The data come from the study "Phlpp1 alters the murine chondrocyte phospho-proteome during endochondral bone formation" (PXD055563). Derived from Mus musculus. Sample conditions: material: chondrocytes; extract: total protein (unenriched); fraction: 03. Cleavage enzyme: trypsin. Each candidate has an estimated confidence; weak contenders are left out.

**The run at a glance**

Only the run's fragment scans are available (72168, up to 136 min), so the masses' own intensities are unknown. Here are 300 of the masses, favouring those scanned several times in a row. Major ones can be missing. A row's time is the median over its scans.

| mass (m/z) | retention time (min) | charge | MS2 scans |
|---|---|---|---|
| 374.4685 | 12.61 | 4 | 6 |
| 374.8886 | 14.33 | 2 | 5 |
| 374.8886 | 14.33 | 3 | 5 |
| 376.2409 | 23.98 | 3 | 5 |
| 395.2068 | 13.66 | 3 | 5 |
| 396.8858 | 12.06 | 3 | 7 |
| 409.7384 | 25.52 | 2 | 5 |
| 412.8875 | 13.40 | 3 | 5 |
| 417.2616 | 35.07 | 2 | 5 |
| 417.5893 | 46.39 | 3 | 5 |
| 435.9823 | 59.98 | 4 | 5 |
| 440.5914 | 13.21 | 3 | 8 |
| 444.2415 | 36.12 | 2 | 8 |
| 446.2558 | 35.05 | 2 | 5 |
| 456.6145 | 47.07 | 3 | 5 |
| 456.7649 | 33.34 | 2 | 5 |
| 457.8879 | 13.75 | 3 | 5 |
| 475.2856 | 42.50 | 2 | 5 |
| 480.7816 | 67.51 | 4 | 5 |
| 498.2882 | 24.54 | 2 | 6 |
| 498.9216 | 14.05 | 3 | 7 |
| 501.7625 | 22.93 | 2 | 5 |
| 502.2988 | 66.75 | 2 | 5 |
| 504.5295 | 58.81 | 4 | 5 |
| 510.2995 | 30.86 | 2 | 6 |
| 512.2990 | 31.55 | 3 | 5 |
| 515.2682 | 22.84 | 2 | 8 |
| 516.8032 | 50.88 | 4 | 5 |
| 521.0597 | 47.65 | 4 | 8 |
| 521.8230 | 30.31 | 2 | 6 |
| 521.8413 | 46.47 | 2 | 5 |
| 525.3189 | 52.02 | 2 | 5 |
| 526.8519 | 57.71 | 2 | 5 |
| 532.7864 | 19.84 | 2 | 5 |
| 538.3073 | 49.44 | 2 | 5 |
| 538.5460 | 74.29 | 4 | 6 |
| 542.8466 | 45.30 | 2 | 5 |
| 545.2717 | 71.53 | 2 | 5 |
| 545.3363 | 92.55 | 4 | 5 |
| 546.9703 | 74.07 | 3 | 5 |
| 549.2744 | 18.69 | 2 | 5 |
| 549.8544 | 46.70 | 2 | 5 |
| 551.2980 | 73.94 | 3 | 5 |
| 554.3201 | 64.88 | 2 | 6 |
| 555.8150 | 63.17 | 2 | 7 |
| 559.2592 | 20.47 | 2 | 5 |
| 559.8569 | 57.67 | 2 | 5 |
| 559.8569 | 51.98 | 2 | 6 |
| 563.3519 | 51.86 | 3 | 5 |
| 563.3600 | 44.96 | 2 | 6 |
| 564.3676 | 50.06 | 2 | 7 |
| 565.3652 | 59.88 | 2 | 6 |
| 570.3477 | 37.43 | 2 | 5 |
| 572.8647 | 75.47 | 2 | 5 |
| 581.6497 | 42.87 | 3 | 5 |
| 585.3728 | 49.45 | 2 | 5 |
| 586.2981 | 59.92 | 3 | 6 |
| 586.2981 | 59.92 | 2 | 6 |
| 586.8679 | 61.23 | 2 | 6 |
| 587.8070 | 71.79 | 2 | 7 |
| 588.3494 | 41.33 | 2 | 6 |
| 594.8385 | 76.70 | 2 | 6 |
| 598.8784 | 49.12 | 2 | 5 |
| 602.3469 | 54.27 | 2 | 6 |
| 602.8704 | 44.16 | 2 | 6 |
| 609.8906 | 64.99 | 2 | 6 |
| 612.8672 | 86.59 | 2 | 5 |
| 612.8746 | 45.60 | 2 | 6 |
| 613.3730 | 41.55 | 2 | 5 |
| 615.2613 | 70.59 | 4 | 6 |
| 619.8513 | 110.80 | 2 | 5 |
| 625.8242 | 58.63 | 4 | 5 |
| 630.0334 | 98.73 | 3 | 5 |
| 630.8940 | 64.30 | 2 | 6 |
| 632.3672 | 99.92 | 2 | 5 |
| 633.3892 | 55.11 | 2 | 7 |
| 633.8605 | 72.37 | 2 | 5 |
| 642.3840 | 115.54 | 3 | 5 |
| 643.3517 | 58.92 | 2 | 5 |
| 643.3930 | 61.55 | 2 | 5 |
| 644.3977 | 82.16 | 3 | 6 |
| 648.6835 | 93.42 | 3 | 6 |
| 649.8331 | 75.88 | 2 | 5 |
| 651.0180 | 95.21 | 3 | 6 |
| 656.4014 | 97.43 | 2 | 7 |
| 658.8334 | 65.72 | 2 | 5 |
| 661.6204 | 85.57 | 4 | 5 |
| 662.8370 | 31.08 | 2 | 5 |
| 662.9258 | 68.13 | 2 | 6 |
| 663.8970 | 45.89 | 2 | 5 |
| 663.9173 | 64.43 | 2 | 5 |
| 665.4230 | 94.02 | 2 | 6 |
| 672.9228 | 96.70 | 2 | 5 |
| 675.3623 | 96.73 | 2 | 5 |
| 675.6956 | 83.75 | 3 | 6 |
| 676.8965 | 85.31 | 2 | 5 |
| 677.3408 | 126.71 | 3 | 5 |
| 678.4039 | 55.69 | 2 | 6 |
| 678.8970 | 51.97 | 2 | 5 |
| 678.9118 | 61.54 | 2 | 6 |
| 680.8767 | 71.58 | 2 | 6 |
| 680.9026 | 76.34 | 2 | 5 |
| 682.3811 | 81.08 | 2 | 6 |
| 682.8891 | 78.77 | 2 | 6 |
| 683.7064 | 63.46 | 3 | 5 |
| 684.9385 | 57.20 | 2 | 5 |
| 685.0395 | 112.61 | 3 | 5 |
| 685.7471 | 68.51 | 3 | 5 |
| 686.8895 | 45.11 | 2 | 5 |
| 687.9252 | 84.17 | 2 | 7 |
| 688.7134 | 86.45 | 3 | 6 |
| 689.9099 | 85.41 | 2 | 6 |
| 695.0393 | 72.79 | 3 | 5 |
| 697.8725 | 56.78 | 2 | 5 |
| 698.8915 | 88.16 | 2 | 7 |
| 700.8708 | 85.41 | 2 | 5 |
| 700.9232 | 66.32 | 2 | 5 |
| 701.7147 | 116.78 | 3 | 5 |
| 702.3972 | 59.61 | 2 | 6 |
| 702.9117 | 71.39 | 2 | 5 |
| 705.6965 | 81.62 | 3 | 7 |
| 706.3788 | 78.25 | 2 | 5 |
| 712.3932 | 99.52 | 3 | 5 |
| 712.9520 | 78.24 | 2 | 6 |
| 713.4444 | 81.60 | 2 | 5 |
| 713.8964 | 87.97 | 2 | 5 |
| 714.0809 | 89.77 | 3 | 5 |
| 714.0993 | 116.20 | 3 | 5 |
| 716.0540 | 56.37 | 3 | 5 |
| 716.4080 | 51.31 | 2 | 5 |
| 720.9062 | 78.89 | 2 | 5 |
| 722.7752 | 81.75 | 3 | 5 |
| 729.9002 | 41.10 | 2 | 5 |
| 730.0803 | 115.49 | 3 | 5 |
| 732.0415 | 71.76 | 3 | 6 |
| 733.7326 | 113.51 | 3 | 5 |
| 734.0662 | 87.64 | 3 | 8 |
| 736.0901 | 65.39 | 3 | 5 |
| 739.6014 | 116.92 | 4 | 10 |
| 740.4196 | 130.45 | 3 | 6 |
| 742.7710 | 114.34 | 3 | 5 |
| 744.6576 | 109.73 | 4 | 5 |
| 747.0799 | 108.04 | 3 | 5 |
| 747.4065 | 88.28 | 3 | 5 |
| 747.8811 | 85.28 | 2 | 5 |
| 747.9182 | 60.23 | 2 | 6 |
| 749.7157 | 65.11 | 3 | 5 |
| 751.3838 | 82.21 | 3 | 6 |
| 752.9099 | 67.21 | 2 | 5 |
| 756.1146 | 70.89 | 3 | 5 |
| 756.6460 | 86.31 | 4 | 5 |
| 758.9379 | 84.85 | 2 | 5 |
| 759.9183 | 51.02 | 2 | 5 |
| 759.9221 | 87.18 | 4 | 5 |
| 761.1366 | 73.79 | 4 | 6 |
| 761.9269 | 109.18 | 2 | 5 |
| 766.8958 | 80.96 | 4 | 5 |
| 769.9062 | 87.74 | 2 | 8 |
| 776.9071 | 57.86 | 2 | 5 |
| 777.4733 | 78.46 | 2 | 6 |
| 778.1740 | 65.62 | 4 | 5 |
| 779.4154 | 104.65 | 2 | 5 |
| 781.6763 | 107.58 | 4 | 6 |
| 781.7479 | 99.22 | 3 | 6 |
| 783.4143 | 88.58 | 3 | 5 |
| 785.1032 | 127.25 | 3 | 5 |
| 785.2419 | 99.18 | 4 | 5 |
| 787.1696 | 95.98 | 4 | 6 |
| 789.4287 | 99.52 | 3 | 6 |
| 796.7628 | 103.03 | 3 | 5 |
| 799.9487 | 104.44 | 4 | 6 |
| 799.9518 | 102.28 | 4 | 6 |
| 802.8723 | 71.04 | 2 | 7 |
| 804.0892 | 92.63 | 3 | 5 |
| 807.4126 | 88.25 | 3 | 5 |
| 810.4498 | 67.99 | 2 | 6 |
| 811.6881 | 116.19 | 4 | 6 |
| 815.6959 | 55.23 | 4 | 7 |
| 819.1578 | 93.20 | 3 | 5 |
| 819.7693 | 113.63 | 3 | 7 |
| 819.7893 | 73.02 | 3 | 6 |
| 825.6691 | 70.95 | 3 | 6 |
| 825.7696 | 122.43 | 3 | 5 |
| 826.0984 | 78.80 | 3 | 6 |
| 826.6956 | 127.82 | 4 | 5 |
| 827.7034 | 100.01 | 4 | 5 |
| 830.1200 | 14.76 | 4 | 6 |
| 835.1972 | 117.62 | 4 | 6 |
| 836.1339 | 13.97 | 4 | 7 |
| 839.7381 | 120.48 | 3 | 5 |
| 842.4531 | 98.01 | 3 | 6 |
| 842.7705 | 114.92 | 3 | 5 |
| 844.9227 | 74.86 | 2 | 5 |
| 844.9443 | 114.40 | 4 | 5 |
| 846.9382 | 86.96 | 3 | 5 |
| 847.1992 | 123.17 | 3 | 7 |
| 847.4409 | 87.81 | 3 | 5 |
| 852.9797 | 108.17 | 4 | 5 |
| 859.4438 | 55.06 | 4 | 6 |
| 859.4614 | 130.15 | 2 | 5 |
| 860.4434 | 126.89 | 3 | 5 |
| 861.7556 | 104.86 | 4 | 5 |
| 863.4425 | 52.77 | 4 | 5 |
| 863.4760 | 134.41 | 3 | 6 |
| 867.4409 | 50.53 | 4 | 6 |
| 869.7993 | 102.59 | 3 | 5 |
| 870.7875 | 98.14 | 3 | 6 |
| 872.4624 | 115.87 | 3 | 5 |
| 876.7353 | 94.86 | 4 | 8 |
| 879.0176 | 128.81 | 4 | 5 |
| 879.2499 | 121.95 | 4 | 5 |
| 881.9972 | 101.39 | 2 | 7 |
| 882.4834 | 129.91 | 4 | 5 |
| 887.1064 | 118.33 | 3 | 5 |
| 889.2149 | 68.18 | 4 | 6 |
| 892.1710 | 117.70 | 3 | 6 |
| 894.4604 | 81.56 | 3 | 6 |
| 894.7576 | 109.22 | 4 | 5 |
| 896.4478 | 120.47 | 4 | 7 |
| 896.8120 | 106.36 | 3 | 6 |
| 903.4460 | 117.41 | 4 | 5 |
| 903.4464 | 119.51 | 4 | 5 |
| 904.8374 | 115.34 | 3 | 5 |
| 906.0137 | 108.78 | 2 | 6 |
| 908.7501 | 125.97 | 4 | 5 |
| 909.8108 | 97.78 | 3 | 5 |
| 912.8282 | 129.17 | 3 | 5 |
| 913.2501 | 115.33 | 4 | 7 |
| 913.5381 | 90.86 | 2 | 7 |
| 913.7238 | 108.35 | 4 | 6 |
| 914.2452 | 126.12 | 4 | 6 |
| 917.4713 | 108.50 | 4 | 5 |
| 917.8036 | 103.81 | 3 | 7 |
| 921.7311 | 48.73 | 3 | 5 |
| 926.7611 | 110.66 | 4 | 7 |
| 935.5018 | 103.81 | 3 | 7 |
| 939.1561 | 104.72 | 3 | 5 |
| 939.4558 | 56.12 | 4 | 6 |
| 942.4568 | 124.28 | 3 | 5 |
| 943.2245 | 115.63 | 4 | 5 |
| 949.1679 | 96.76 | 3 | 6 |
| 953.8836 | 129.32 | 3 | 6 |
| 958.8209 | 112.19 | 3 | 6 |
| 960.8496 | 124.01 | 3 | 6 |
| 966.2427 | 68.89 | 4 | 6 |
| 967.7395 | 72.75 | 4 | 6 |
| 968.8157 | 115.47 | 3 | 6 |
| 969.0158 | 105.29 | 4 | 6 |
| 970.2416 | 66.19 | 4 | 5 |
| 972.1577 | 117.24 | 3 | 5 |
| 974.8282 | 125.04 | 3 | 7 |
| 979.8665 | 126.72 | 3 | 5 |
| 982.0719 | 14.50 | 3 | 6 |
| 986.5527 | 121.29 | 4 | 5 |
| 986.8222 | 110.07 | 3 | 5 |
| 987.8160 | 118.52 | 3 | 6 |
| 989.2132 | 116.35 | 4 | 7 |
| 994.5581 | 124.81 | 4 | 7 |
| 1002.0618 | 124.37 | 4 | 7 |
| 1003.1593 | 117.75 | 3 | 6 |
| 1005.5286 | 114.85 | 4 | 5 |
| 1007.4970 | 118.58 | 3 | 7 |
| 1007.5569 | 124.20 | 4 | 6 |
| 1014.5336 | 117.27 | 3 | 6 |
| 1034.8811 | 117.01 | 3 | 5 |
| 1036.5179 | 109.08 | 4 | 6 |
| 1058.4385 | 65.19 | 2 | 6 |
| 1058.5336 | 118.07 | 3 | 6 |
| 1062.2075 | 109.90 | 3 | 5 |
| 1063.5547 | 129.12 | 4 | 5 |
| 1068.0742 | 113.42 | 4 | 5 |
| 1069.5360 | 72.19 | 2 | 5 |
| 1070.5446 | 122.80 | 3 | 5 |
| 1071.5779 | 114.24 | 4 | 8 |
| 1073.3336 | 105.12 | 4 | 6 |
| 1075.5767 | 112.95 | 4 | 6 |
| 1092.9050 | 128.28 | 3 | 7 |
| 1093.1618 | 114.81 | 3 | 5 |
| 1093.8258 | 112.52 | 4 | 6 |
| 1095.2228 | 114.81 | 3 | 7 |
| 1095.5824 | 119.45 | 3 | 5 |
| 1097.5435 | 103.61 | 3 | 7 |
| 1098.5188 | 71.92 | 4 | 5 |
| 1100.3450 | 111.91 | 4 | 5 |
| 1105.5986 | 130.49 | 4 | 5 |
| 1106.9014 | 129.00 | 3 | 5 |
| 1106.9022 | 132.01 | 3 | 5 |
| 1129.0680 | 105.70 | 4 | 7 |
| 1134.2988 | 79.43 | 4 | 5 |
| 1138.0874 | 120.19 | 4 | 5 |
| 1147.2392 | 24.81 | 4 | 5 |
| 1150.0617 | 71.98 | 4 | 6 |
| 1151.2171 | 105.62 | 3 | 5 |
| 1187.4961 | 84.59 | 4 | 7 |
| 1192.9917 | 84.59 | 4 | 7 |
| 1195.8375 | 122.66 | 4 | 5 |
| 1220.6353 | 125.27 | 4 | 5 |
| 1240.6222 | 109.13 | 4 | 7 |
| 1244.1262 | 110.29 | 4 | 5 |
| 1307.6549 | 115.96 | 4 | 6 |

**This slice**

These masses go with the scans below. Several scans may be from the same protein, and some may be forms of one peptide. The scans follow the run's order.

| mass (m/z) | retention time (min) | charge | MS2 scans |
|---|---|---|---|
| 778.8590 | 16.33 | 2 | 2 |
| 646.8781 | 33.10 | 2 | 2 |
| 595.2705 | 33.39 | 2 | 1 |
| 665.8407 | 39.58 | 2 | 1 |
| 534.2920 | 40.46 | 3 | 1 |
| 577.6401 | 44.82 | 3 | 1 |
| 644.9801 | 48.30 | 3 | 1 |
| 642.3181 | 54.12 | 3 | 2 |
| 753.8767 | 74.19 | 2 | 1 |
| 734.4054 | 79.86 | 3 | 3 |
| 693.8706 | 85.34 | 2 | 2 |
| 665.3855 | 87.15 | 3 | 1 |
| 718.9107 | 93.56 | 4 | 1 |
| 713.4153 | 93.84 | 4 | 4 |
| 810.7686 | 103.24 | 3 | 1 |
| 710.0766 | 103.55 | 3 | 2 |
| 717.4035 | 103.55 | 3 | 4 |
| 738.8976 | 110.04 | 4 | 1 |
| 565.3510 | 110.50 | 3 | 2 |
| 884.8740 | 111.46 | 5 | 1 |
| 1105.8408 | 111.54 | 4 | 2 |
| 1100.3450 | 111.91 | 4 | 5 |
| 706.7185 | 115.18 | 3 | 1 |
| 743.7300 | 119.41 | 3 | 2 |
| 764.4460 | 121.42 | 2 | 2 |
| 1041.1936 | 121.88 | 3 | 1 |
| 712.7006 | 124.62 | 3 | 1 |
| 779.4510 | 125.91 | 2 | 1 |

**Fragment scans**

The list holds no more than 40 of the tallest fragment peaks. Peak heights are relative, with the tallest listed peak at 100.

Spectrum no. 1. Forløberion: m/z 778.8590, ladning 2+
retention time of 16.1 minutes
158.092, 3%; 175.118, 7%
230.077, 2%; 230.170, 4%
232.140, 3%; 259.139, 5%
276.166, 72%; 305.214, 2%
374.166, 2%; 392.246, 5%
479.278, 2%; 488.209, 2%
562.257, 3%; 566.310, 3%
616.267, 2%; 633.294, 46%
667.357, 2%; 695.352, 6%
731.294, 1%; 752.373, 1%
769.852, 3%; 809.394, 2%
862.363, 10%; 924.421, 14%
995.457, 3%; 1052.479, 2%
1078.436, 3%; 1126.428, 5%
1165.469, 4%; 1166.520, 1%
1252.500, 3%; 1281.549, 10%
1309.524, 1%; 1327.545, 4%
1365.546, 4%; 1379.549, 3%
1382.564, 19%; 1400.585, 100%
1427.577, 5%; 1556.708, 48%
Assignment: [TMTpro]-SSSEGGDAGNDTR
Posterior probability: 99%
Other possibilities: n/a
Annotation: y1 = 175.118; y2 = 276.166; y5 = 562.257; y6 = 633.294; y9 = 862.363; y11 = 1078.436; y12 = 1165.469; b1 = 392.246; b2 = 479.278; b3 = 566.310; b4 = 695.352; b5 = 752.373; b6 = 809.394; b7 = 924.421; b8 = 995.457; b9 = 1052.479; b10 = 1166.520; b11 = 1281.549; y1-NH3 = 158.092; y2-NH3 = 259.139; y3-NH3 = 374.166; y4-NH3 = 488.209; y6-NH3 = 616.267; y7-NH3 = 731.294; a4 = 667.357; precursor-H2O^2 = 769.852; precursor = 1556.708; int ND = 230.077; whole tag = 305.214

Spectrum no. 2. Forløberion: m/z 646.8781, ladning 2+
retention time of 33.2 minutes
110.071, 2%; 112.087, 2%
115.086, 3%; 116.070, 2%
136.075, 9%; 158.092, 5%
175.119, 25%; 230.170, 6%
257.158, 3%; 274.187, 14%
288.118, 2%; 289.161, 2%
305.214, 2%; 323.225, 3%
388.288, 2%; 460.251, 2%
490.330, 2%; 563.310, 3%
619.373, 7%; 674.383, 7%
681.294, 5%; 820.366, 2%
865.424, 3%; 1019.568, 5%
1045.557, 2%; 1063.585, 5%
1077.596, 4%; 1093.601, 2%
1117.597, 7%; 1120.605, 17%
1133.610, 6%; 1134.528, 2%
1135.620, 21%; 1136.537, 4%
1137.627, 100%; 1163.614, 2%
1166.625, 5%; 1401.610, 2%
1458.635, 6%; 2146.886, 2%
Assignment: [TMTpro]-KGEITGEVR
Posterior probability: 50%
Other possibilities: K[TMTpro]GEITGEVR (confidence 20%); K[TMTpro]GELTGEVR (confidence 10%); none of these (confidence 20%)
Annotation for the first candidate: y1 = 175.119; y2 = 274.187; y4 = 460.251; y6 = 674.383; b2 = 490.330; b3 = 619.373; b7 = 1019.568; y1-NH3 = 158.092; y2-NH3 = 257.158; int TGE = 288.118; immonium R-NH3 = 112.087; whole tag = 305.214

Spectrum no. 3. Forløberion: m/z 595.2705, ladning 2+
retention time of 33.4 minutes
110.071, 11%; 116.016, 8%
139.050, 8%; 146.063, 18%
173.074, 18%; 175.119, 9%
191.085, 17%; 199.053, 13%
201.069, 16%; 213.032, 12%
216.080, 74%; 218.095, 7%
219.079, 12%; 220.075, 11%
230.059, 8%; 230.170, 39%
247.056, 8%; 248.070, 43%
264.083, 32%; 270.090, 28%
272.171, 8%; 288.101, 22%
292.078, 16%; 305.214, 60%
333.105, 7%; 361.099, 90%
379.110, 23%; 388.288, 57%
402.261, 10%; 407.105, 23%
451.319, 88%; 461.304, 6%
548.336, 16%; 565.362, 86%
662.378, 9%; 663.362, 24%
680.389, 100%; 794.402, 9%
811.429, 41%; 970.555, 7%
Assignment: MSC[Carbamidomethyl]MDNK[TMTpro]
Posterior probability: 99%
Other possibilities: n/a
Annotation: y1 = 451.319; y2 = 565.362; y3 = 680.389; y4 = 811.429; b2 = 219.079; b3 = 379.110; y2-NH3 = 548.336; y3-H2O = 662.378; y3-NH3 = 663.362; y4-NH3 = 794.402; b2-H2O = 201.069; b3-H2O = 361.099; a2 = 191.085; int SC[Carbamidomethyl]-CO = 220.075; int SC[Carbamidomethyl]-H2O = 230.059; int SC[Carbamidomethyl] = 248.070; int C[Carbamidomethyl]M-CO = 264.083; int C[Carbamidomethyl]M = 292.078; int C[Carbamidomethyl]MD = 407.105; whole tag = 305.214

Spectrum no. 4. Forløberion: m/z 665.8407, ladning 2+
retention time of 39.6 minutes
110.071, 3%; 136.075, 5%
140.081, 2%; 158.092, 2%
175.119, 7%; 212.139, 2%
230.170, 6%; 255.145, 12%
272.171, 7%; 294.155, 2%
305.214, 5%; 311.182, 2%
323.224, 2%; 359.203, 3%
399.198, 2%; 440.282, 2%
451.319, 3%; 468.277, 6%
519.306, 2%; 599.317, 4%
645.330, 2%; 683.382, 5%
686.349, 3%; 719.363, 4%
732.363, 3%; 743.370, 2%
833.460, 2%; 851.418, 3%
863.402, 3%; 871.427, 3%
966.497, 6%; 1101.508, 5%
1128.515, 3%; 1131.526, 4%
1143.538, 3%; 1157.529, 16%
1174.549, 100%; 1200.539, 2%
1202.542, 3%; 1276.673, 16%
Assignment: [TMTpro]-YMSGQTSPR
Posterior probability: 99%
Other possibilities: n/a
Annotation: y1 = 175.119; y2 = 272.171; y3 = 359.203; y6 = 645.330; y7 = 732.363; y8 = 863.402; b1 = 468.277; b2 = 599.317; b3 = 686.349; b4 = 743.370; b5 = 871.427; y1-NH3 = 158.092; y2-NH3 = 255.145; a1 = 440.282; immonium Y = 136.075; whole tag = 305.214

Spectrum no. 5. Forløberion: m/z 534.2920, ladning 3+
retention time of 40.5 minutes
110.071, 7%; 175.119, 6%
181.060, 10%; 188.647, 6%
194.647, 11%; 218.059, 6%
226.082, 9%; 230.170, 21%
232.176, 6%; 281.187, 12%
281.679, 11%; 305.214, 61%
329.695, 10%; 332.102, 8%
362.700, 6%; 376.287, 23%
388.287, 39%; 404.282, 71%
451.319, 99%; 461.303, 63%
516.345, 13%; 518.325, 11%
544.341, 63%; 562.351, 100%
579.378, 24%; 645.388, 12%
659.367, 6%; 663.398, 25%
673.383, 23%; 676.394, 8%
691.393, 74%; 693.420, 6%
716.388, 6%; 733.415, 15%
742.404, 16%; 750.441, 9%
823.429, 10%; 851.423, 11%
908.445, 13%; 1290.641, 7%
Assignment: [TMTpro]-VGTEC[Carbamidomethyl]GNQK[TMTpro]
Posterior probability: 99%
Other possibilities: n/a
Annotation: y1 = 451.319; y2 = 579.378; y3 = 693.420; y4 = 750.441; b1 = 404.282; b2 = 461.303; b3 = 562.351; b4 = 691.393; b5 = 851.423; b6 = 908.445; y2-NH3^2 = 281.679; y3-NH3 = 676.394; y4-NH3 = 733.415; b3-H2O = 544.341; b4-H2O = 673.383; a1 = 376.287; a4 = 663.398; a5 = 823.429; int C[Carbamidomethyl]G = 218.059; int C[Carbamidomethyl]GN = 332.102; whole tag = 305.214

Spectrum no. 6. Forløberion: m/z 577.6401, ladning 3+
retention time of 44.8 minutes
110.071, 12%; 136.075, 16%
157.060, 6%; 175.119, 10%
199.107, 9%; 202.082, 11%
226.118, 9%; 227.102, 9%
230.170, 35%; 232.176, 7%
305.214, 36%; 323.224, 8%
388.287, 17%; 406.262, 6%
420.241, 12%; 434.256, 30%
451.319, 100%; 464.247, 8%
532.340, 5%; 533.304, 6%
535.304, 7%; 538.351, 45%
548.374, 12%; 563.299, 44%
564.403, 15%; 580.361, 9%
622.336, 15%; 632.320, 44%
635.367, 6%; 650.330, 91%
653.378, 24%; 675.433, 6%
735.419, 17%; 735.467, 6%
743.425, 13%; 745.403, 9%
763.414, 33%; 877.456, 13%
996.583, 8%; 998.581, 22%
Assignment: [TMTpro]-EESLNSNDSK[TMTpro]
Posterior probability: 99%
Other possibilities: n/a
Annotation: y1 = 451.319; y2 = 538.351; y3 = 653.378; b1 = 434.256; b2 = 563.299; b3 = 650.330; b4 = 763.414; b5 = 877.456; y3-H2O = 635.367; b3-H2O = 632.320; b4-H2O = 745.403; a1 = 406.262; a2 = 535.304; a3 = 622.336; a4 = 735.419; int NS = 202.082; whole tag = 305.214

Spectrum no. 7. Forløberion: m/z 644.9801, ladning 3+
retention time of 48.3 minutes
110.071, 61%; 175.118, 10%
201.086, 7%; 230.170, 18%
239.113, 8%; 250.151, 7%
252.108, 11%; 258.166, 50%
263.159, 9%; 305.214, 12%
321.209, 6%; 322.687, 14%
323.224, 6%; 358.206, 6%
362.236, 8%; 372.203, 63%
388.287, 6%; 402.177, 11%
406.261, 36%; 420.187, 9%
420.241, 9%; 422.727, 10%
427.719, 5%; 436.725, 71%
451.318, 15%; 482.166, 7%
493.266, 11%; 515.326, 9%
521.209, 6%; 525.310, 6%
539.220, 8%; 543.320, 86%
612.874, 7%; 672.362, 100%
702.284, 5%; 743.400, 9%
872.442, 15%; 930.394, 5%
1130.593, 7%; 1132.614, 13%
Assignment: [TMTpro]-THEAEIVEGENHTY
Posterior probability: 99%
Other possibilities: n/a
Annotation: y3 = 420.187; b1 = 406.261; b2 = 543.320; b3 = 672.362; b4 = 743.400; b4^2 = 372.203; b5 = 872.442; b5^2 = 436.725; b6^2 = 493.266; y3-H2O = 402.177; y6-H2O = 702.284; y8-H2O = 930.394; b2-H2O = 525.310; b2-H2O^2 = 263.159; b5-H2O^2 = 427.719; a2 = 515.326; int EA = 201.086; int HT = 239.113; int NH = 252.108; immonium H = 110.071; whole tag = 305.214

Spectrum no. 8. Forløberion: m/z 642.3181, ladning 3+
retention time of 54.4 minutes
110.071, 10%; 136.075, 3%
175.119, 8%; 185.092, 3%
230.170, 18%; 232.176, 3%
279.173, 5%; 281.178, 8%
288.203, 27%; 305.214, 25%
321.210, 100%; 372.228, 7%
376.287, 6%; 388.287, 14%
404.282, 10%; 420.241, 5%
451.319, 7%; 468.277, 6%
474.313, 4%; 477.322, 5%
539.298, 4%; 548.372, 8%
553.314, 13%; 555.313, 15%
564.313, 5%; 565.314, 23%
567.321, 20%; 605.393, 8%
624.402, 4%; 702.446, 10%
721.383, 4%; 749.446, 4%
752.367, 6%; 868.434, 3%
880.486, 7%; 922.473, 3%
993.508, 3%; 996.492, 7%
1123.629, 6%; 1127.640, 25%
Assignment: [TMTpro]-YSPSEAGLHEM[Oxidation]DIR
Posterior probability: 90%
Other possibilities: n/a
Annotation: y1 = 175.119; y2 = 288.203; b1 = 468.277; b2 = 555.313; b5 = 868.434; b7 = 996.492; y6-CH4SO = 752.367; y8-CH4SO = 922.473; y9-CH4SO = 993.508; b4-H2O = 721.383; immonium H = 110.071; immonium Y = 136.075; whole tag = 305.214

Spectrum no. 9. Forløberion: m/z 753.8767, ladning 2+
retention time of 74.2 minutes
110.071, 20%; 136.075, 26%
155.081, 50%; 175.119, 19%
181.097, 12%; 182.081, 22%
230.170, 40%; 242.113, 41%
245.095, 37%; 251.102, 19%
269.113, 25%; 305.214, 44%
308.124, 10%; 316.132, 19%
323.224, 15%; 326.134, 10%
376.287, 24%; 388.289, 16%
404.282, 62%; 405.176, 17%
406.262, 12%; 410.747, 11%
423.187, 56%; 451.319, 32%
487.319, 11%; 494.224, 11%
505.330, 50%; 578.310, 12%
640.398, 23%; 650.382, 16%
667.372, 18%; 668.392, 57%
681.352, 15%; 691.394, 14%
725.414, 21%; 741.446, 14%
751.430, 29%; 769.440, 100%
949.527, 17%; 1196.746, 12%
Assignment: [TMTpro]-VTYTPM[Oxidation]APGSY
Posterior probability: 85%
Other possibilities: [TMTpro]-VTYTP[Oxidation]MAPGSY (confidence 15%)
Localization is not certain.
Annotation for the first candidate: y1 = 182.081; y2 = 269.113; y3 = 326.134; y4 = 423.187; y5 = 494.224; b1 = 404.282; b2 = 505.330; b3 = 668.392; b4 = 769.440; y2-H2O = 251.102; y3-H2O = 308.124; y4-H2O = 405.176; b2-H2O = 487.319; b3-H2O = 650.382; b4-H2O = 751.430; b6-CH4SO = 949.527; a1 = 376.287; a3 = 640.398; a4 = 741.446; int PG = 155.081; int PGS = 242.113; int PM[Oxidation] = 245.095; int PM[Oxidation]A = 316.132; immonium Y = 136.075; whole tag = 305.214

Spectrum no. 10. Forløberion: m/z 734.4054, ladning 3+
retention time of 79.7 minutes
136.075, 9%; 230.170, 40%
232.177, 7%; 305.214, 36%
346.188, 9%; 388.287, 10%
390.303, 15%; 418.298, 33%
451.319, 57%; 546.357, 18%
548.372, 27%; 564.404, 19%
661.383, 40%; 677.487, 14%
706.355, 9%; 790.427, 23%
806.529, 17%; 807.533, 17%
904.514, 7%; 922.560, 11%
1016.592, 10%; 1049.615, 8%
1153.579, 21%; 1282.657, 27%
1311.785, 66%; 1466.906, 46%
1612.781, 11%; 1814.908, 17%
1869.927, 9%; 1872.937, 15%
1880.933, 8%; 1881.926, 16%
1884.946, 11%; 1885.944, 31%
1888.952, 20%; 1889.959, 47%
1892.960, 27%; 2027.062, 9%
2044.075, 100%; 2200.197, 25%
Assignment: [TMTpro]-GAGTGGLGLAVEGPSEAK[TMTpro] with a sodium ion in place of a proton (+21.982 Da); the site is not settled
Posterior probability: 40%
Other possibilities: none of these (confidence 60%)
Annotation: y1 = 451.319; whole tag = 305.214

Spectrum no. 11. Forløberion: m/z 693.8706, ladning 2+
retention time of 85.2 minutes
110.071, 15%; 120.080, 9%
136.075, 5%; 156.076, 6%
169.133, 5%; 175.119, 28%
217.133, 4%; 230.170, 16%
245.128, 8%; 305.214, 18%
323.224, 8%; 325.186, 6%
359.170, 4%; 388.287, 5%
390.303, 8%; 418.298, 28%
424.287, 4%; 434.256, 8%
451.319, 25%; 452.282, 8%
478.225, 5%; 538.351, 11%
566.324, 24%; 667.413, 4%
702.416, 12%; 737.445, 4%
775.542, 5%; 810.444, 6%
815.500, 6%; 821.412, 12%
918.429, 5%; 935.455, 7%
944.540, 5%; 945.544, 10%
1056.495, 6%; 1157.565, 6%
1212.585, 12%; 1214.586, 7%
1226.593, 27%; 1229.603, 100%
Assignment: [TMTpro]-FNPFVTSDR
Posterior probability: 99%
Other possibilities: n/a
Annotation: y1 = 175.119; y4 = 478.225; y7 = 821.412; y8 = 935.455; b1 = 452.282; b2 = 566.324; b4 = 810.444; y3-H2O = 359.170; y8-NH3 = 918.429; a1 = 424.287; immonium F = 120.080; whole tag = 305.214

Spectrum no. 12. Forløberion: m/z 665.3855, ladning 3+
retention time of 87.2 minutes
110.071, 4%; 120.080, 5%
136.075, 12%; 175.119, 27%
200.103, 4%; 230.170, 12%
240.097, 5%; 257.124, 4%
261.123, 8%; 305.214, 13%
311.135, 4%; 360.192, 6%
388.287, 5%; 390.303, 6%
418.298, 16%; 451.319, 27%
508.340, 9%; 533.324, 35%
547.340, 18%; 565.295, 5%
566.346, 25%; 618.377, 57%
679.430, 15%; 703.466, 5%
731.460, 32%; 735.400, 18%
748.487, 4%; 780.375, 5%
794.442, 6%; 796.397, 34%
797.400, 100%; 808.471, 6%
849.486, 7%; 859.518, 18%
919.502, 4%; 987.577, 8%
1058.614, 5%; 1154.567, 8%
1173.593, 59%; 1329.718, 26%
Assignment: [TMTpro]-LEALQQAQEIDK[TMTpro]
Posterior probability: 99%
Other possibilities: n/a
Annotation: y1 = 451.319; y2 = 566.346; y3 = 679.430; y4 = 808.471; b1 = 418.298; b2 = 547.340; b3 = 618.377; b4 = 731.460; b5 = 859.518; b6 = 987.577; b7 = 1058.614; y5-NH3 = 919.502; a1 = 390.303; a4 = 703.466; whole tag = 305.214

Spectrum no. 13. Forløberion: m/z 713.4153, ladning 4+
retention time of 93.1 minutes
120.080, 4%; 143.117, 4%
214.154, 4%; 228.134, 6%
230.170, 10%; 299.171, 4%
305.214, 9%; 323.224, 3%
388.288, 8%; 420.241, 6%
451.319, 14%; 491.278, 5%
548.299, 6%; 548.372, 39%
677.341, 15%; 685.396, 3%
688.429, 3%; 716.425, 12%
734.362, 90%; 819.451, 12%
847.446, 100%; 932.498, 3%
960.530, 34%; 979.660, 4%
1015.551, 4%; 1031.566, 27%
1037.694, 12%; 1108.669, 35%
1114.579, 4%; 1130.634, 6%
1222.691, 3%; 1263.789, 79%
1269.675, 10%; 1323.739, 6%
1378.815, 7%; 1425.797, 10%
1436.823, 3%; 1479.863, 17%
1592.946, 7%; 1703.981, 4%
Assignment: [TMTpro]-DAGEGLLAVQITDPEGK[TMTpro]PK[TMTpro]
Posterior probability: 99%
Other possibilities: n/a
Annotation: y1 = 451.319; y2 = 548.372; y4 = 1037.694; y6 = 1263.789; y7 = 1378.815; y8 = 1479.863; y9 = 1592.946; b1 = 420.241; b2 = 491.278; b3 = 548.299; b4 = 677.341; b5 = 734.362; b6 = 847.446; b7 = 960.530; b8 = 1031.566; b9 = 1130.634; y10-NH3 = 1703.981; a6 = 819.451; int VQ = 228.134; int AVQ = 299.171; int PEGK[TMTpro] = 716.425; whole tag = 305.214

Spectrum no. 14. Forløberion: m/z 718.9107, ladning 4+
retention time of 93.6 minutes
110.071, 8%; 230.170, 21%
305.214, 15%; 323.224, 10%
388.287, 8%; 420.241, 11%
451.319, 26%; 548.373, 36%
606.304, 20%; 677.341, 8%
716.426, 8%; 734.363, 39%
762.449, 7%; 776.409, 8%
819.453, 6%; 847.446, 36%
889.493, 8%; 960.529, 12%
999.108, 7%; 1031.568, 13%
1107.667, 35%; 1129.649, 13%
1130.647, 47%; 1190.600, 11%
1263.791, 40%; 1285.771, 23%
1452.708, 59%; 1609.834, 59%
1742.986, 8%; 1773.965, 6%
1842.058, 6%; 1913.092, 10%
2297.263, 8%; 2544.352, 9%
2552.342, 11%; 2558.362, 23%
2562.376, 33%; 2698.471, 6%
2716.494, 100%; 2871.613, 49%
Against scan 13, the neutral mass is about 21.98 Da heavier. Recurring here: that scan's b4, b5, b6, b7, b8, y1, y2 and y6.
Assignment: [TMTpro]-DAGEGLLAVQITDPEGK[TMTpro]PK[TMTpro] with a sodium ion in place of a proton (+21.982 Da) (unlocalised)
Posterior probability: 90%
Other possibilities: n/a
Annotation: y1 = 451.319; y2 = 548.373; y6 = 1263.791; y10 = 1742.986; y11 = 1842.058; y12 = 1913.092; b1 = 420.241; b4 = 677.341; b5 = 734.363; b6 = 847.446; b7 = 960.529; b8 = 1031.568; b13 = 1609.834; a6 = 819.453; int PEGK[TMTpro] = 716.426; whole tag = 305.214

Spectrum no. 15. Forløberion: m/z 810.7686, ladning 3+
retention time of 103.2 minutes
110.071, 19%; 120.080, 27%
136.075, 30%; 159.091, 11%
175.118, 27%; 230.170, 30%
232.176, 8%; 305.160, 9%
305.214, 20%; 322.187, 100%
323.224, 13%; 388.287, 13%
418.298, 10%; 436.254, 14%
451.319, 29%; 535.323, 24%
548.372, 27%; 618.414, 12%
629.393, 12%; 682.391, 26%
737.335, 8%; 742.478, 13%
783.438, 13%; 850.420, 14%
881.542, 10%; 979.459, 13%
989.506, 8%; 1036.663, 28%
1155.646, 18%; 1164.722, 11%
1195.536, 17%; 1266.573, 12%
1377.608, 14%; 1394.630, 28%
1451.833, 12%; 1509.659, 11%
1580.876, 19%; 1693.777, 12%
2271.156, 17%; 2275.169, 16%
Assignment: [TMTpro]-K[TMTpro]ALDQASEEIWNDFR
Posterior probability: 99%
Other possibilities: n/a
Annotation: y1 = 175.118; y2 = 322.187; y5 = 737.335; y6 = 850.420; y7 = 979.459; y9 = 1195.536; y10 = 1266.573; y11 = 1394.630; y12 = 1509.659; y14 = 1693.777; b4 = 1036.663; b5 = 1164.722; b8 = 1451.833; b9 = 1580.876; y2-NH3 = 305.160; y11-NH3 = 1377.608; immonium F = 120.080; immonium W = 159.091; whole tag = 305.214

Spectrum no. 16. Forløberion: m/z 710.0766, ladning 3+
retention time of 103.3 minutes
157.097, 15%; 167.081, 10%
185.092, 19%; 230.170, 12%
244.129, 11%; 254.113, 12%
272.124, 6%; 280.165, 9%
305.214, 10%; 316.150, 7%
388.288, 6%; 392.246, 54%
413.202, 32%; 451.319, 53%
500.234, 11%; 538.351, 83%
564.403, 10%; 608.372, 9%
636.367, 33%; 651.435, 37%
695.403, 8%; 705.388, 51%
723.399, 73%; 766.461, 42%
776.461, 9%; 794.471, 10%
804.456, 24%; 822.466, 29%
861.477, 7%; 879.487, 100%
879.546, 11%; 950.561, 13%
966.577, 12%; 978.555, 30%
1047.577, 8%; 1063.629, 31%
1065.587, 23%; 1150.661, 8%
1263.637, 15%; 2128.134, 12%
Assignment: [TMTpro]-SPFSVGVSPSLDLSK[TMTpro]
Posterior probability: 99%
Other possibilities: n/a
Annotation: y1 = 451.319; y2 = 538.351; y3 = 651.435; y4 = 766.461; y5 = 879.546; y6 = 966.577; y7 = 1063.629; y8 = 1150.661; b1 = 392.246; b3 = 636.367; b4 = 723.399; b5 = 822.466; b6 = 879.487; b7 = 978.555; b8 = 1065.587; b4-H2O = 705.388; b5-H2O = 804.456; b6-H2O = 861.477; b8-H2O = 1047.577; a3 = 608.372; a4 = 695.403; a5 = 794.471; a7 = 950.561; int VG = 157.097; int SP-H2O = 167.081; int SP = 185.092; int SVG = 244.129; int SPS-H2O = 254.113; int SPS = 272.124; int SLD = 316.150; int PSLD = 413.202; whole tag = 305.214

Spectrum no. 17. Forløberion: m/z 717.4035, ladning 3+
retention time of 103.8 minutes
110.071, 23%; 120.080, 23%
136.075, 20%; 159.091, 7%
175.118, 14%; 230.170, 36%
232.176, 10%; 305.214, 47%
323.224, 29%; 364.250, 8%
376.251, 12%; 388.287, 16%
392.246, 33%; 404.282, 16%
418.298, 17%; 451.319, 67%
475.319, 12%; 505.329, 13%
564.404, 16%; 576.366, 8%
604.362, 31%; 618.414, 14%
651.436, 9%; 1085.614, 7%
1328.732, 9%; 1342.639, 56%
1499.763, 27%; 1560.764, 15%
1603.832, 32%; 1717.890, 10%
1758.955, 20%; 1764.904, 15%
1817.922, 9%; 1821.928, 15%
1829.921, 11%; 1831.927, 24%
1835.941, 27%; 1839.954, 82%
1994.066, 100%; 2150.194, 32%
Assignment: [TMTpro]-SPFSVGVSPSLDLSK[TMTpro], carrying a sodium ion in place of a proton (+21.982 Da) at an undetermined site
Posterior probability: 40%
Other possibilities: none of these (confidence 60%)
Annotation: y1 = 451.319; y3 = 651.436; y7 = 1085.614; y10 = 1328.732; y14 = 1758.955; b1 = 392.246; b12 = 1499.763; a1 = 364.250; precursor = 2150.194; immonium F = 120.080; whole tag = 305.214

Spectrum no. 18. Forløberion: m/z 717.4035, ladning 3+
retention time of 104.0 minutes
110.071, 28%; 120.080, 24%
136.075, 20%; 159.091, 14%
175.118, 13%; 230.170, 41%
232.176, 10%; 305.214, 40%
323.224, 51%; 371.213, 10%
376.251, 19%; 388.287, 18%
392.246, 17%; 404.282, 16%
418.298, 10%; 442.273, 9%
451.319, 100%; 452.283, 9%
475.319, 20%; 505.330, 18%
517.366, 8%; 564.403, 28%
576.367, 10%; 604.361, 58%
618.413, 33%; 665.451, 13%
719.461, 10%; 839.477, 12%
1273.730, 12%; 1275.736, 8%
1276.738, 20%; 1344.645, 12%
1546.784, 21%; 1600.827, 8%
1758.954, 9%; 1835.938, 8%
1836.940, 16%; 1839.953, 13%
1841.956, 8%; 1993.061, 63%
Assignment: unidentified

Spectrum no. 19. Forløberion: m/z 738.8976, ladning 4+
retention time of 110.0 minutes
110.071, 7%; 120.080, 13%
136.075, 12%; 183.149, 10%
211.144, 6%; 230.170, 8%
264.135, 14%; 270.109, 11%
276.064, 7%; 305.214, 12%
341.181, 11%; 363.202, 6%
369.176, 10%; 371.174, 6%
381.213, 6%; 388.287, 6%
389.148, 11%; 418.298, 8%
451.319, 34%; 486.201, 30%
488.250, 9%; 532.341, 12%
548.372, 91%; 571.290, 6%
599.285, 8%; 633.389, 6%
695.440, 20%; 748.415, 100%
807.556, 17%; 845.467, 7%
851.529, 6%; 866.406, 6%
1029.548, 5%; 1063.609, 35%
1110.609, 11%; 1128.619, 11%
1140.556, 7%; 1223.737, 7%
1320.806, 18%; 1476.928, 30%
Assignment: [TMTpro]-VQTDPPSVPIC[Carbamidomethyl]DLYPN[Deamidated]GVFPK[TMTpro]
Posterior probability: 95%
Other possibilities: n/a
Annotation: y1 = 451.319; y2 = 548.372; y3 = 695.440; y5 = 851.529; y7 = 1063.609; b2 = 532.341; b3 = 633.389; b4 = 748.415; b5 = 845.467; b7 = 1029.548; b8 = 1128.619; b8-H2O = 1110.609; int PI-CO = 183.149; int PI = 211.144; int PN[Deamidated]G = 270.109; int C[Carbamidomethyl]D = 276.064; int PN[Deamidated]GV = 369.176; int PIC[Carbamidomethyl] = 371.174; int PPSV = 381.213; int IC[Carbamidomethyl]D = 389.148; int PIC[Carbamidomethyl]D = 486.201; int PIC[Carbamidomethyl]DL = 599.285; immonium F = 120.080; immonium Y = 136.075; whole tag = 305.214

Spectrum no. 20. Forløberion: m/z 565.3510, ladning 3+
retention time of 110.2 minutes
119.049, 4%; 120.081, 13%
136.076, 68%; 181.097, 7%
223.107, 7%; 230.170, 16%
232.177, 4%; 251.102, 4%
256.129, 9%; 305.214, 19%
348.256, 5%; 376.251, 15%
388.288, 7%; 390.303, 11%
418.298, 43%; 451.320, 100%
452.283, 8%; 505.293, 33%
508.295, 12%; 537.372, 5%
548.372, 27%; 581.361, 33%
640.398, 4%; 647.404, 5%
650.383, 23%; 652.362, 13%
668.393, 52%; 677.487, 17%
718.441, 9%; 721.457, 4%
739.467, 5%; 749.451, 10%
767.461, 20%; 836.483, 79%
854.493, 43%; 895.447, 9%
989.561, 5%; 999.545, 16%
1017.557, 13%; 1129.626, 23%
Assignment: [TMTpro]-LYSVSYLLK[TMTpro]
Posterior probability: 99%
Other possibilities: n/a
Annotation: y1 = 451.320; y3 = 677.487; b1 = 418.298; b2 = 581.361; b3 = 668.393; b4 = 767.461; b5 = 854.493; b6 = 1017.557; b3-H2O = 650.383; b4-H2O = 749.451; b5-H2O = 836.483; b6-H2O = 999.545; a1 = 390.303; a3 = 640.398; a4 = 739.467; a6 = 989.561; int YS-CO = 223.107; int YS = 251.102; immonium Y = 136.076; whole tag = 305.214

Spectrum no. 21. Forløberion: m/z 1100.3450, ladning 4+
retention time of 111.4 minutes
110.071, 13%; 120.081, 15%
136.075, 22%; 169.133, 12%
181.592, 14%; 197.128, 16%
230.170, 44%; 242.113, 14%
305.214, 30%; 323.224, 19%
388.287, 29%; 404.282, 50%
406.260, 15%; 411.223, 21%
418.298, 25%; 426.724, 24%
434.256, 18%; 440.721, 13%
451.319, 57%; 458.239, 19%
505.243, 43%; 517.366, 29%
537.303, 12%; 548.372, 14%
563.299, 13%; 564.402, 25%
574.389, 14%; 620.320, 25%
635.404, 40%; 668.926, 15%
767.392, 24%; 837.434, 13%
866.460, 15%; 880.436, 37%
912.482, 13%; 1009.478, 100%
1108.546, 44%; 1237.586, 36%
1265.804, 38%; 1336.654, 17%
Assignment: [TMTpro]-EEGPYEVEVTYDGVPVPGSPFPLEAVAPTK[TMTpro]PSK[TMTpro]
Posterior probability: 90%
Other possibilities: n/a
Annotation: y1 = 451.319; y3 = 635.404; y6 = 1265.804; y7^2 = 668.926; b1 = 434.256; b2 = 563.299; b3 = 620.320; b5 = 880.436; b6 = 1009.478; b7 = 1108.546; b8 = 1237.586; b9 = 1336.654; a1 = 406.260; int VP-CO = 169.133; int VP = 197.128; int PGS = 242.113; int PLEA = 411.223; immonium F = 120.081; immonium Y = 136.075; whole tag = 305.214

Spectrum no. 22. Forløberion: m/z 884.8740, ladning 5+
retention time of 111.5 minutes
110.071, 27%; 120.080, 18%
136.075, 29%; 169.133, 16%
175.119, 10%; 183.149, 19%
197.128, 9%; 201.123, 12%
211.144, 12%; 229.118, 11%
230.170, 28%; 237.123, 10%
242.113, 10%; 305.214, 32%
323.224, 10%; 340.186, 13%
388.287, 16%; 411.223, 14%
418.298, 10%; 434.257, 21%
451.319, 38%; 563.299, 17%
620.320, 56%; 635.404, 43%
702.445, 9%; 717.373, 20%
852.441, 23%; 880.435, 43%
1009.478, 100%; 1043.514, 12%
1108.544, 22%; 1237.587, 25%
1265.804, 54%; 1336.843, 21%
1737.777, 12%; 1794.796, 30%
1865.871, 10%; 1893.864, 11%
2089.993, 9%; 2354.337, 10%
Relative to scan 21, this peptide measures about 21.98 Da heavier. Shared peaks include that scan's b3, b5, b6, b7, b8, y1, y3 and y6.
Assignment: [TMTpro]-EEGPYEVEVTYDGVPVPGSPFPLEAVAPTK[TMTpro]PSK[TMTpro] and a sodium ion in place of a proton (+21.982 Da), position not fixed by the fragments
Posterior probability: 90%
Other possibilities: n/a
Annotation: y1 = 451.319; y3 = 635.404; y6 = 1265.804; y7 = 1336.843; b1 = 434.257; b2 = 563.299; b3 = 620.320; b4 = 717.373; b5 = 880.435; b6 = 1009.478; b7 = 1108.544; b8 = 1237.587; b12 = 1737.777; b13 = 1794.796; b14 = 1893.864; b16 = 2089.993; a5 = 852.441; a14 = 1865.871; int VP-CO = 169.133; int PL-CO = 183.149; int VP = 197.128; int VT = 201.123; int PL = 211.144; int EV = 229.118; int PGS = 242.113; int PLE = 340.186; int PLEA = 411.223; int APTK[TMTpro] = 702.445; immonium F = 120.080; immonium Y = 136.075; whole tag = 305.214

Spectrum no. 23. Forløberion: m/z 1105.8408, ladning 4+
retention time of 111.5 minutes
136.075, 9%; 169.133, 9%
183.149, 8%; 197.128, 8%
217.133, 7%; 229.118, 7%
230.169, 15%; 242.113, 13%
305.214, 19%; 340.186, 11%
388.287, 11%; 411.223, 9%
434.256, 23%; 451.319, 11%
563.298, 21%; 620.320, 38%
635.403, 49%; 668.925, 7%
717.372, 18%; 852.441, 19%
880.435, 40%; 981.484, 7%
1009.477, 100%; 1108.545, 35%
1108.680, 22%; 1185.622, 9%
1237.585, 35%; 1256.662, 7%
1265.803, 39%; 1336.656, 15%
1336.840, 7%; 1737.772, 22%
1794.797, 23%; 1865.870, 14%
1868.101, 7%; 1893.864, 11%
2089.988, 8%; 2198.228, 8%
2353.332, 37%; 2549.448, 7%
Same neutral mass as scan 22, at another charge and at about the same time. Recurring here: scan 22's b12, b13, b14, b16, y1, y3, y6 and y7.
Assignment: [TMTpro]-EEGPYEVEVTYDGVPVPGSPFPLEAVAPTK[TMTpro]PSK[TMTpro] with a sodium ion in place of a proton (+21.982 Da); the site is not settled
Posterior probability: 90%
Other possibilities: n/a
Annotation: y1 = 451.319; y3 = 635.403; y6 = 1265.803; y7 = 1336.840; y7^2 = 668.925; b1 = 434.256; b2 = 563.298; b3 = 620.320; b4 = 717.372; b5 = 880.435; b6 = 1009.477; b7 = 1108.545; b8 = 1237.585; b9 = 1336.656; b12 = 1737.772; b13 = 1794.797; b14 = 1893.864; b16 = 2089.988; a5 = 852.441; a6 = 981.484; a14 = 1865.870; int VP-CO = 169.133; int VP = 197.128; int EV = 229.118; int PGS = 242.113; int PLE = 340.186; int PLEA = 411.223; immonium Y = 136.075; whole tag = 305.214

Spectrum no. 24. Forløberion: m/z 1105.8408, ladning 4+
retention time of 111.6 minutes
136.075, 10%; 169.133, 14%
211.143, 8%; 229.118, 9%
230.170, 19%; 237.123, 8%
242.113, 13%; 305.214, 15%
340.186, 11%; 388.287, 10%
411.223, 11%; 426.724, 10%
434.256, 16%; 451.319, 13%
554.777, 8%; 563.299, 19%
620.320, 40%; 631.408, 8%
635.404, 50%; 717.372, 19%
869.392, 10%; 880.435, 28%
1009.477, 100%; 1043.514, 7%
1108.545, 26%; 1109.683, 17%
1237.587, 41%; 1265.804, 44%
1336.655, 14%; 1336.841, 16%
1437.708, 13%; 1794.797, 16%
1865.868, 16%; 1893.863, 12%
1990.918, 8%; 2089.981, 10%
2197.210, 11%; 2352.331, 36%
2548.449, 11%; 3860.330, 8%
Same precursor as scan 23 and at about the same time. Recurring here: scan 23's b9, b13, b14, b16, y1, y3, y6 and y7.
Assignment: [TMTpro]-EEGPYEVEVTYDGVPVPGSPFPLEAVAPTK[TMTpro]PSK[TMTpro] with a sodium ion in place of a proton (+21.982 Da) (unlocalised)
Posterior probability: 90%
Other possibilities: n/a
Annotation: y1 = 451.319; y3 = 635.404; y6 = 1265.804; y7 = 1336.841; b1 = 434.256; b2 = 563.299; b3 = 620.320; b4 = 717.372; b5 = 880.435; b6 = 1009.477; b7 = 1108.545; b8 = 1237.587; b9 = 1336.655; b10 = 1437.708; b13 = 1794.797; b14 = 1893.863; b15 = 1990.918; b16 = 2089.981; a14 = 1865.868; int PL = 211.143; int EV = 229.118; int PGS = 242.113; int PLE = 340.186; int PLEA = 411.223; int PTK[TMTpro] = 631.408; immonium Y = 136.075; whole tag = 305.214

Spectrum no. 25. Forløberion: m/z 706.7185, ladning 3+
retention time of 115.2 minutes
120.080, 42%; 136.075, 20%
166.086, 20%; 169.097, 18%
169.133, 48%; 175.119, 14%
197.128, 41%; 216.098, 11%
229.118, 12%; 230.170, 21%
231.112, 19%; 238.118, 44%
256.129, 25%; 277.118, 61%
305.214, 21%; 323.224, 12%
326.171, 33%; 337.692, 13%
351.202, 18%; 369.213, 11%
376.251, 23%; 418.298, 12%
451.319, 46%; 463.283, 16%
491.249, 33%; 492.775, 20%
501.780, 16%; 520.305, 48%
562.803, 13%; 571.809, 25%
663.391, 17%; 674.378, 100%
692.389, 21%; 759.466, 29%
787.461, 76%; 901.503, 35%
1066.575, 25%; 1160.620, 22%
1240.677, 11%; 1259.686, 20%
Assignment: [TMTpro]-ASGPGLNTTGVPASLPVEF
Posterior probability: 99%
Other possibilities: n/a
Annotation: y1 = 166.086; y4 = 491.249; b1 = 376.251; b2 = 463.283; b3 = 520.305; b5 = 674.378; b6 = 787.461; b7 = 901.503; b10 = 1160.620; b11 = 1259.686; y2-H2O = 277.118; a6 = 759.466; int PA = 169.097; int VP-CO = 169.133; int VP = 197.128; int NT = 216.098; int VE = 229.118; int PAS-H2O = 238.118; int PAS = 256.129; int PVE = 326.171; int PASL = 369.213; immonium F = 120.080; whole tag = 305.214

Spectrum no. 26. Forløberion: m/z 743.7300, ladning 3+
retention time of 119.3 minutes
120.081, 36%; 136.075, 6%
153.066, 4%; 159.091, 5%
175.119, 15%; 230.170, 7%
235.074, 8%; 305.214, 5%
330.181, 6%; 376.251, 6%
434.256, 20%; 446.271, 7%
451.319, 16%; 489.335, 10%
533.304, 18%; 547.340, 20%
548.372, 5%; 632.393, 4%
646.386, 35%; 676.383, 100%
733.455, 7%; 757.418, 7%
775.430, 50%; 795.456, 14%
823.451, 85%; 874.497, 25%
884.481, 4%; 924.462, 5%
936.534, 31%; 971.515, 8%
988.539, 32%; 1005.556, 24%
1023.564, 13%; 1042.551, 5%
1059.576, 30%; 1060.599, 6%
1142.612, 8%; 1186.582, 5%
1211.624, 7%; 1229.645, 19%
Assignment: [TMTpro]-ELEFLSM[Oxidation]ANVELSSLAR
Posterior probability: 99%
Other possibilities: n/a
Annotation: y1 = 175.119; y4 = 446.271; y5 = 533.304; y6 = 646.386; y7 = 775.430; y8 = 874.497; y9 = 988.539; y10 = 1059.576; b1 = 434.256; b2 = 547.340; b3 = 676.383; b4 = 823.451; b5 = 936.534; b6 = 1023.564; y7-H2O = 757.418; y9-NH3 = 971.515; y10-NH3 = 1042.551; y11-CH4SO = 1142.612; y12-CH4SO = 1229.645; b6-H2O = 1005.556; a4 = 795.456; int SM[Oxidation] = 235.074; immonium F = 120.081; whole tag = 305.214

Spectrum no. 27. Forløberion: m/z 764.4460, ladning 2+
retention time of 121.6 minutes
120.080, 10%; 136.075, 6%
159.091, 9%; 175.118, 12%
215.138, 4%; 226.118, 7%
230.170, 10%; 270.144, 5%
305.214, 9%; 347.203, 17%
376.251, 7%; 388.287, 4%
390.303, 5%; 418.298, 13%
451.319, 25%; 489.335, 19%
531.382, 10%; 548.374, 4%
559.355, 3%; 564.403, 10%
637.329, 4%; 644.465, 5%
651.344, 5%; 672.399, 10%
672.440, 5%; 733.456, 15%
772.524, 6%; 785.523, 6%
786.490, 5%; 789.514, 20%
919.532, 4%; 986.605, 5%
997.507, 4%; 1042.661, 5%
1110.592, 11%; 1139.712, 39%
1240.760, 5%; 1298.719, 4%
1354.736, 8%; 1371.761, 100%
Assignment: [TMTpro]-ILIQFFDTAR
Posterior probability: 99%
Other possibilities: n/a
Annotation: y1 = 175.118; y3 = 347.203; y8 = 997.507; y9 = 1110.592; b1 = 418.298; b2 = 531.382; b3 = 644.465; b4 = 772.524; a1 = 390.303; immonium F = 120.080; whole tag = 305.214

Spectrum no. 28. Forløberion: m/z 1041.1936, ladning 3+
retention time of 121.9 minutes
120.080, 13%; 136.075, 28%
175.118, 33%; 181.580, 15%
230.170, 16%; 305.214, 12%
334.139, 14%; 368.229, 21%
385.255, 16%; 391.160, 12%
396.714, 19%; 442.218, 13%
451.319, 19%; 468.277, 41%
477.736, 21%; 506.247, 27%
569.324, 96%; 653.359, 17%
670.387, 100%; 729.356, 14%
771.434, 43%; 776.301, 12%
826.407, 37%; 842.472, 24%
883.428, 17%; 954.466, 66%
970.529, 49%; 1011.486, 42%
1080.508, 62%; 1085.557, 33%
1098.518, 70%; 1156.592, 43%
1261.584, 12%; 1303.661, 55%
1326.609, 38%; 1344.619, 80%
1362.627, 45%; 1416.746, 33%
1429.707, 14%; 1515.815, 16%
Assignment: [TMTpro]-YTPC[Carbamidomethyl]GAGSYTIMVLFADQATPTSPIR
Posterior probability: 99%
Other possibilities: n/a
Annotation: y1 = 175.118; y3 = 385.255; y6 = 670.387; y7 = 771.434; y8 = 842.472; y9 = 970.529; y10 = 1085.557; y11 = 1156.592; y12 = 1303.661; y13 = 1416.746; y14 = 1515.815; b1 = 468.277; b2 = 569.324; b4 = 826.407; b5 = 883.428; b6 = 954.466; b7 = 1011.486; b8 = 1098.518; b9 = 1261.584; b10 = 1362.627; y3-NH3 = 368.229; y6-NH3 = 653.359; b8-H2O = 1080.508; b10-H2O = 1344.619; int FAD = 334.139; immonium F = 120.080; immonium Y = 136.075; whole tag = 305.214

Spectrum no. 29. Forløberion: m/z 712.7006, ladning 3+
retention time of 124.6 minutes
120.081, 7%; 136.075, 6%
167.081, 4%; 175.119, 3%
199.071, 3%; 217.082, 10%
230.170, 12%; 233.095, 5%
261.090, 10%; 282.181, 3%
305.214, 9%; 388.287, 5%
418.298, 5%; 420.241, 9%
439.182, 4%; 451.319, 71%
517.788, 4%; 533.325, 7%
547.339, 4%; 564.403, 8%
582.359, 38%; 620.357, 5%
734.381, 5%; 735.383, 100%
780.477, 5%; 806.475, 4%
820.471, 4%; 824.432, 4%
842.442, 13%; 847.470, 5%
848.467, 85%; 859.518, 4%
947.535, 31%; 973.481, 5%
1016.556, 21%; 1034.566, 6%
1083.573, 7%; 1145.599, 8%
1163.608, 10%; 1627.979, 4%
Assignment: [TMTpro]-DLSDLVSEMEMMK[TMTpro]
Posterior probability: 99%
Other possibilities: n/a
Annotation: y1 = 451.319; y2 = 582.359; y4 = 842.442; y5 = 973.481; b1 = 420.241; b2 = 533.325; b3 = 620.357; b4 = 735.383; b5 = 848.467; b6 = 947.535; b7 = 1034.566; b8 = 1163.608; y4-H2O = 824.432; b7-H2O = 1016.556; b8-H2O = 1145.599; a5 = 820.471; int SE-H2O = 199.071; int SE = 217.082; int EM-CO = 233.095; int EM = 261.090; whole tag = 305.214

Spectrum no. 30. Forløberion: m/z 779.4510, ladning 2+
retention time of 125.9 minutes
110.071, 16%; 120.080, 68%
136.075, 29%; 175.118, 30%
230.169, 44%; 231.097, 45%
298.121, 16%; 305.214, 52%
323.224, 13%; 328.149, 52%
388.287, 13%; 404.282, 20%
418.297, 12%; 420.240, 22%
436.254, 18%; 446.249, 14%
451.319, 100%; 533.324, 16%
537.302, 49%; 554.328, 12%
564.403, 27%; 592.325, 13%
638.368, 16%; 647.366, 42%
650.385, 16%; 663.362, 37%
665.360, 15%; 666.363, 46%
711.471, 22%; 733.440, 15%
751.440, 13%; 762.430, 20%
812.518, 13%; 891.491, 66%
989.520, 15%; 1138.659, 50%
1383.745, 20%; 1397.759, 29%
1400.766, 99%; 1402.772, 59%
Assignment: [TMTpro]-DLVTYFLNLR
Posterior probability: 90%
Other possibilities: n/a
Annotation: y1 = 175.118; y9 = 1138.659; b1 = 420.240; b2 = 533.324; b4 = 733.440; immonium F = 120.080; immonium Y = 136.075; whole tag = 305.214

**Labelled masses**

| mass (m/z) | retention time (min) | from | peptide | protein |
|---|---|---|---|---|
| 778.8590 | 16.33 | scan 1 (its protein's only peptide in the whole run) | [TMTpro]-SSSEGGDAGNDTR | Hdgfl3 (rests on one peptide) |
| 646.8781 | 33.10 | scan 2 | [TMTpro]-KGEITGEVR (only a guess) | Flna (or a close relative), if the peptide is right |
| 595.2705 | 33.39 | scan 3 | MSC[Carbamidomethyl]MDNK[TMTpro] | Flna |
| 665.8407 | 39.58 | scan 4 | [TMTpro]-YMSGQTSPR | Rabgef1 |
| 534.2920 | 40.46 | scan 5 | [TMTpro]-VGTEC[Carbamidomethyl]GNQK[TMTpro] | Flna |
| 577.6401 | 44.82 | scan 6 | [TMTpro]-EESLNSNDSK[TMTpro] | Nemf |
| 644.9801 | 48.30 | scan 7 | [TMTpro]-THEAEIVEGENHTY | Flna |
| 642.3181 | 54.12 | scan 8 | [TMTpro]-YSPSEAGLHEM[Oxidation]DIR | Flna |
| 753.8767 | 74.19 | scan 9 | [TMTpro]-VTYTPM[Oxidation]APGSY (site uncertain) | Flna |
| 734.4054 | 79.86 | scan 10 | [TMTpro]-GAGTGGLGLAVEGPSEAK[TMTpro] plus a sodium ion in place of a proton (+21.982 Da), site not determined (only a guess) | Flna, if the peptide is right |
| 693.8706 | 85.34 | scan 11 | [TMTpro]-FNPFVTSDR | Rpl26 |
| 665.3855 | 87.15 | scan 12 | [TMTpro]-LEALQQAQEIDK[TMTpro] | Nemf |
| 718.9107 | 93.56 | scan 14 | [TMTpro]-DAGEGLLAVQITDPEGK[TMTpro]PK[TMTpro] with a sodium ion in place of a proton (+21.982 Da); the site is not settled | Flna |
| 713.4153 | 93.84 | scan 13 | [TMTpro]-DAGEGLLAVQITDPEGK[TMTpro]PK[TMTpro] | Flna |
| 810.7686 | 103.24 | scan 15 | [TMTpro]-K[TMTpro]ALDQASEEIWNDFR | Metap2 |
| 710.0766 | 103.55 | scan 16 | [TMTpro]-SPFSVGVSPSLDLSK[TMTpro] | Flna |
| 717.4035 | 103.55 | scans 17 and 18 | [TMTpro]-SPFSVGVSPSLDLSK[TMTpro] with a sodium ion in place of a proton (+21.982 Da) (unlocalised) (only a guess) | Flna, if the peptide is right |
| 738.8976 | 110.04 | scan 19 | [TMTpro]-VQTDPPSVPIC[Carbamidomethyl]DLYPN[Deamidated]GVFPK[TMTpro] | Metap2 |
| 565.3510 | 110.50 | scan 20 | [TMTpro]-LYSVSYLLK[TMTpro] | Flna |
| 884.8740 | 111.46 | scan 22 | [TMTpro]-EEGPYEVEVTYDGVPVPGSPFPLEAVAPTK[TMTpro]PSK[TMTpro] and a sodium ion in place of a proton (+21.982 Da), position not fixed by the fragments | Flna |
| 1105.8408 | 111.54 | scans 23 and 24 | [TMTpro]-EEGPYEVEVTYDGVPVPGSPFPLEAVAPTK[TMTpro]PSK[TMTpro] + a sodium ion in place of a proton (+21.982 Da) (site open) | Flna |
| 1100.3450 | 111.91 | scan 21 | [TMTpro]-EEGPYEVEVTYDGVPVPGSPFPLEAVAPTK[TMTpro]PSK[TMTpro] | Flna |
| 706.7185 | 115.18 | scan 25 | [TMTpro]-ASGPGLNTTGVPASLPVEF | Flna |
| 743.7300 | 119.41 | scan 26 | [TMTpro]-ELEFLSM[Oxidation]ANVELSSLAR | Anp32e |
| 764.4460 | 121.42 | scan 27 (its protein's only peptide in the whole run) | [TMTpro]-ILIQFFDTAR | Slc35b1 (rests on one peptide) |
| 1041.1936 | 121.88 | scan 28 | [TMTpro]-YTPC[Carbamidomethyl]GAGSYTIMVLFADQATPTSPIR | Flna |
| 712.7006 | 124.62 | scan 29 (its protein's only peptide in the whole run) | [TMTpro]-DLSDLVSEMEMMK[TMTpro] | Fgfr3 (or a close relative) (rests on one peptide) |
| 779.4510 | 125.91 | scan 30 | [TMTpro]-DLVTYFLNLR | Smpdl3b |

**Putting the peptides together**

- Scans 3, 5, 7, 8, 9, 13, 14, 16, 20, 21, 22, 23, 24, 25 and 28: 11 peptides of Filamin-A (Flna, Q8BTM8). These scans cover residues 570-578, 838-863, 959-973, 1037-1069, 1400-1406, 1550-1568, 1574-1592, 1832-1845, 2185-2198, 2485-2495 and 2613-2621 of its 2647 residues. Scans 2, 10 and 17 may belong here too.
- Scans 6 and 12: 2 peptides of Ribosome quality control complex subunit NEMF (Nemf, Q8CCP0). These scans cover residues 334-345 and 789-798 of its 1064 residues.
- Scans 15 and 19: 2 peptides of Methionine aminopeptidase 2 (Metap2, O08663). These scans cover residues 111-131 and 156-170 of its 478 residues.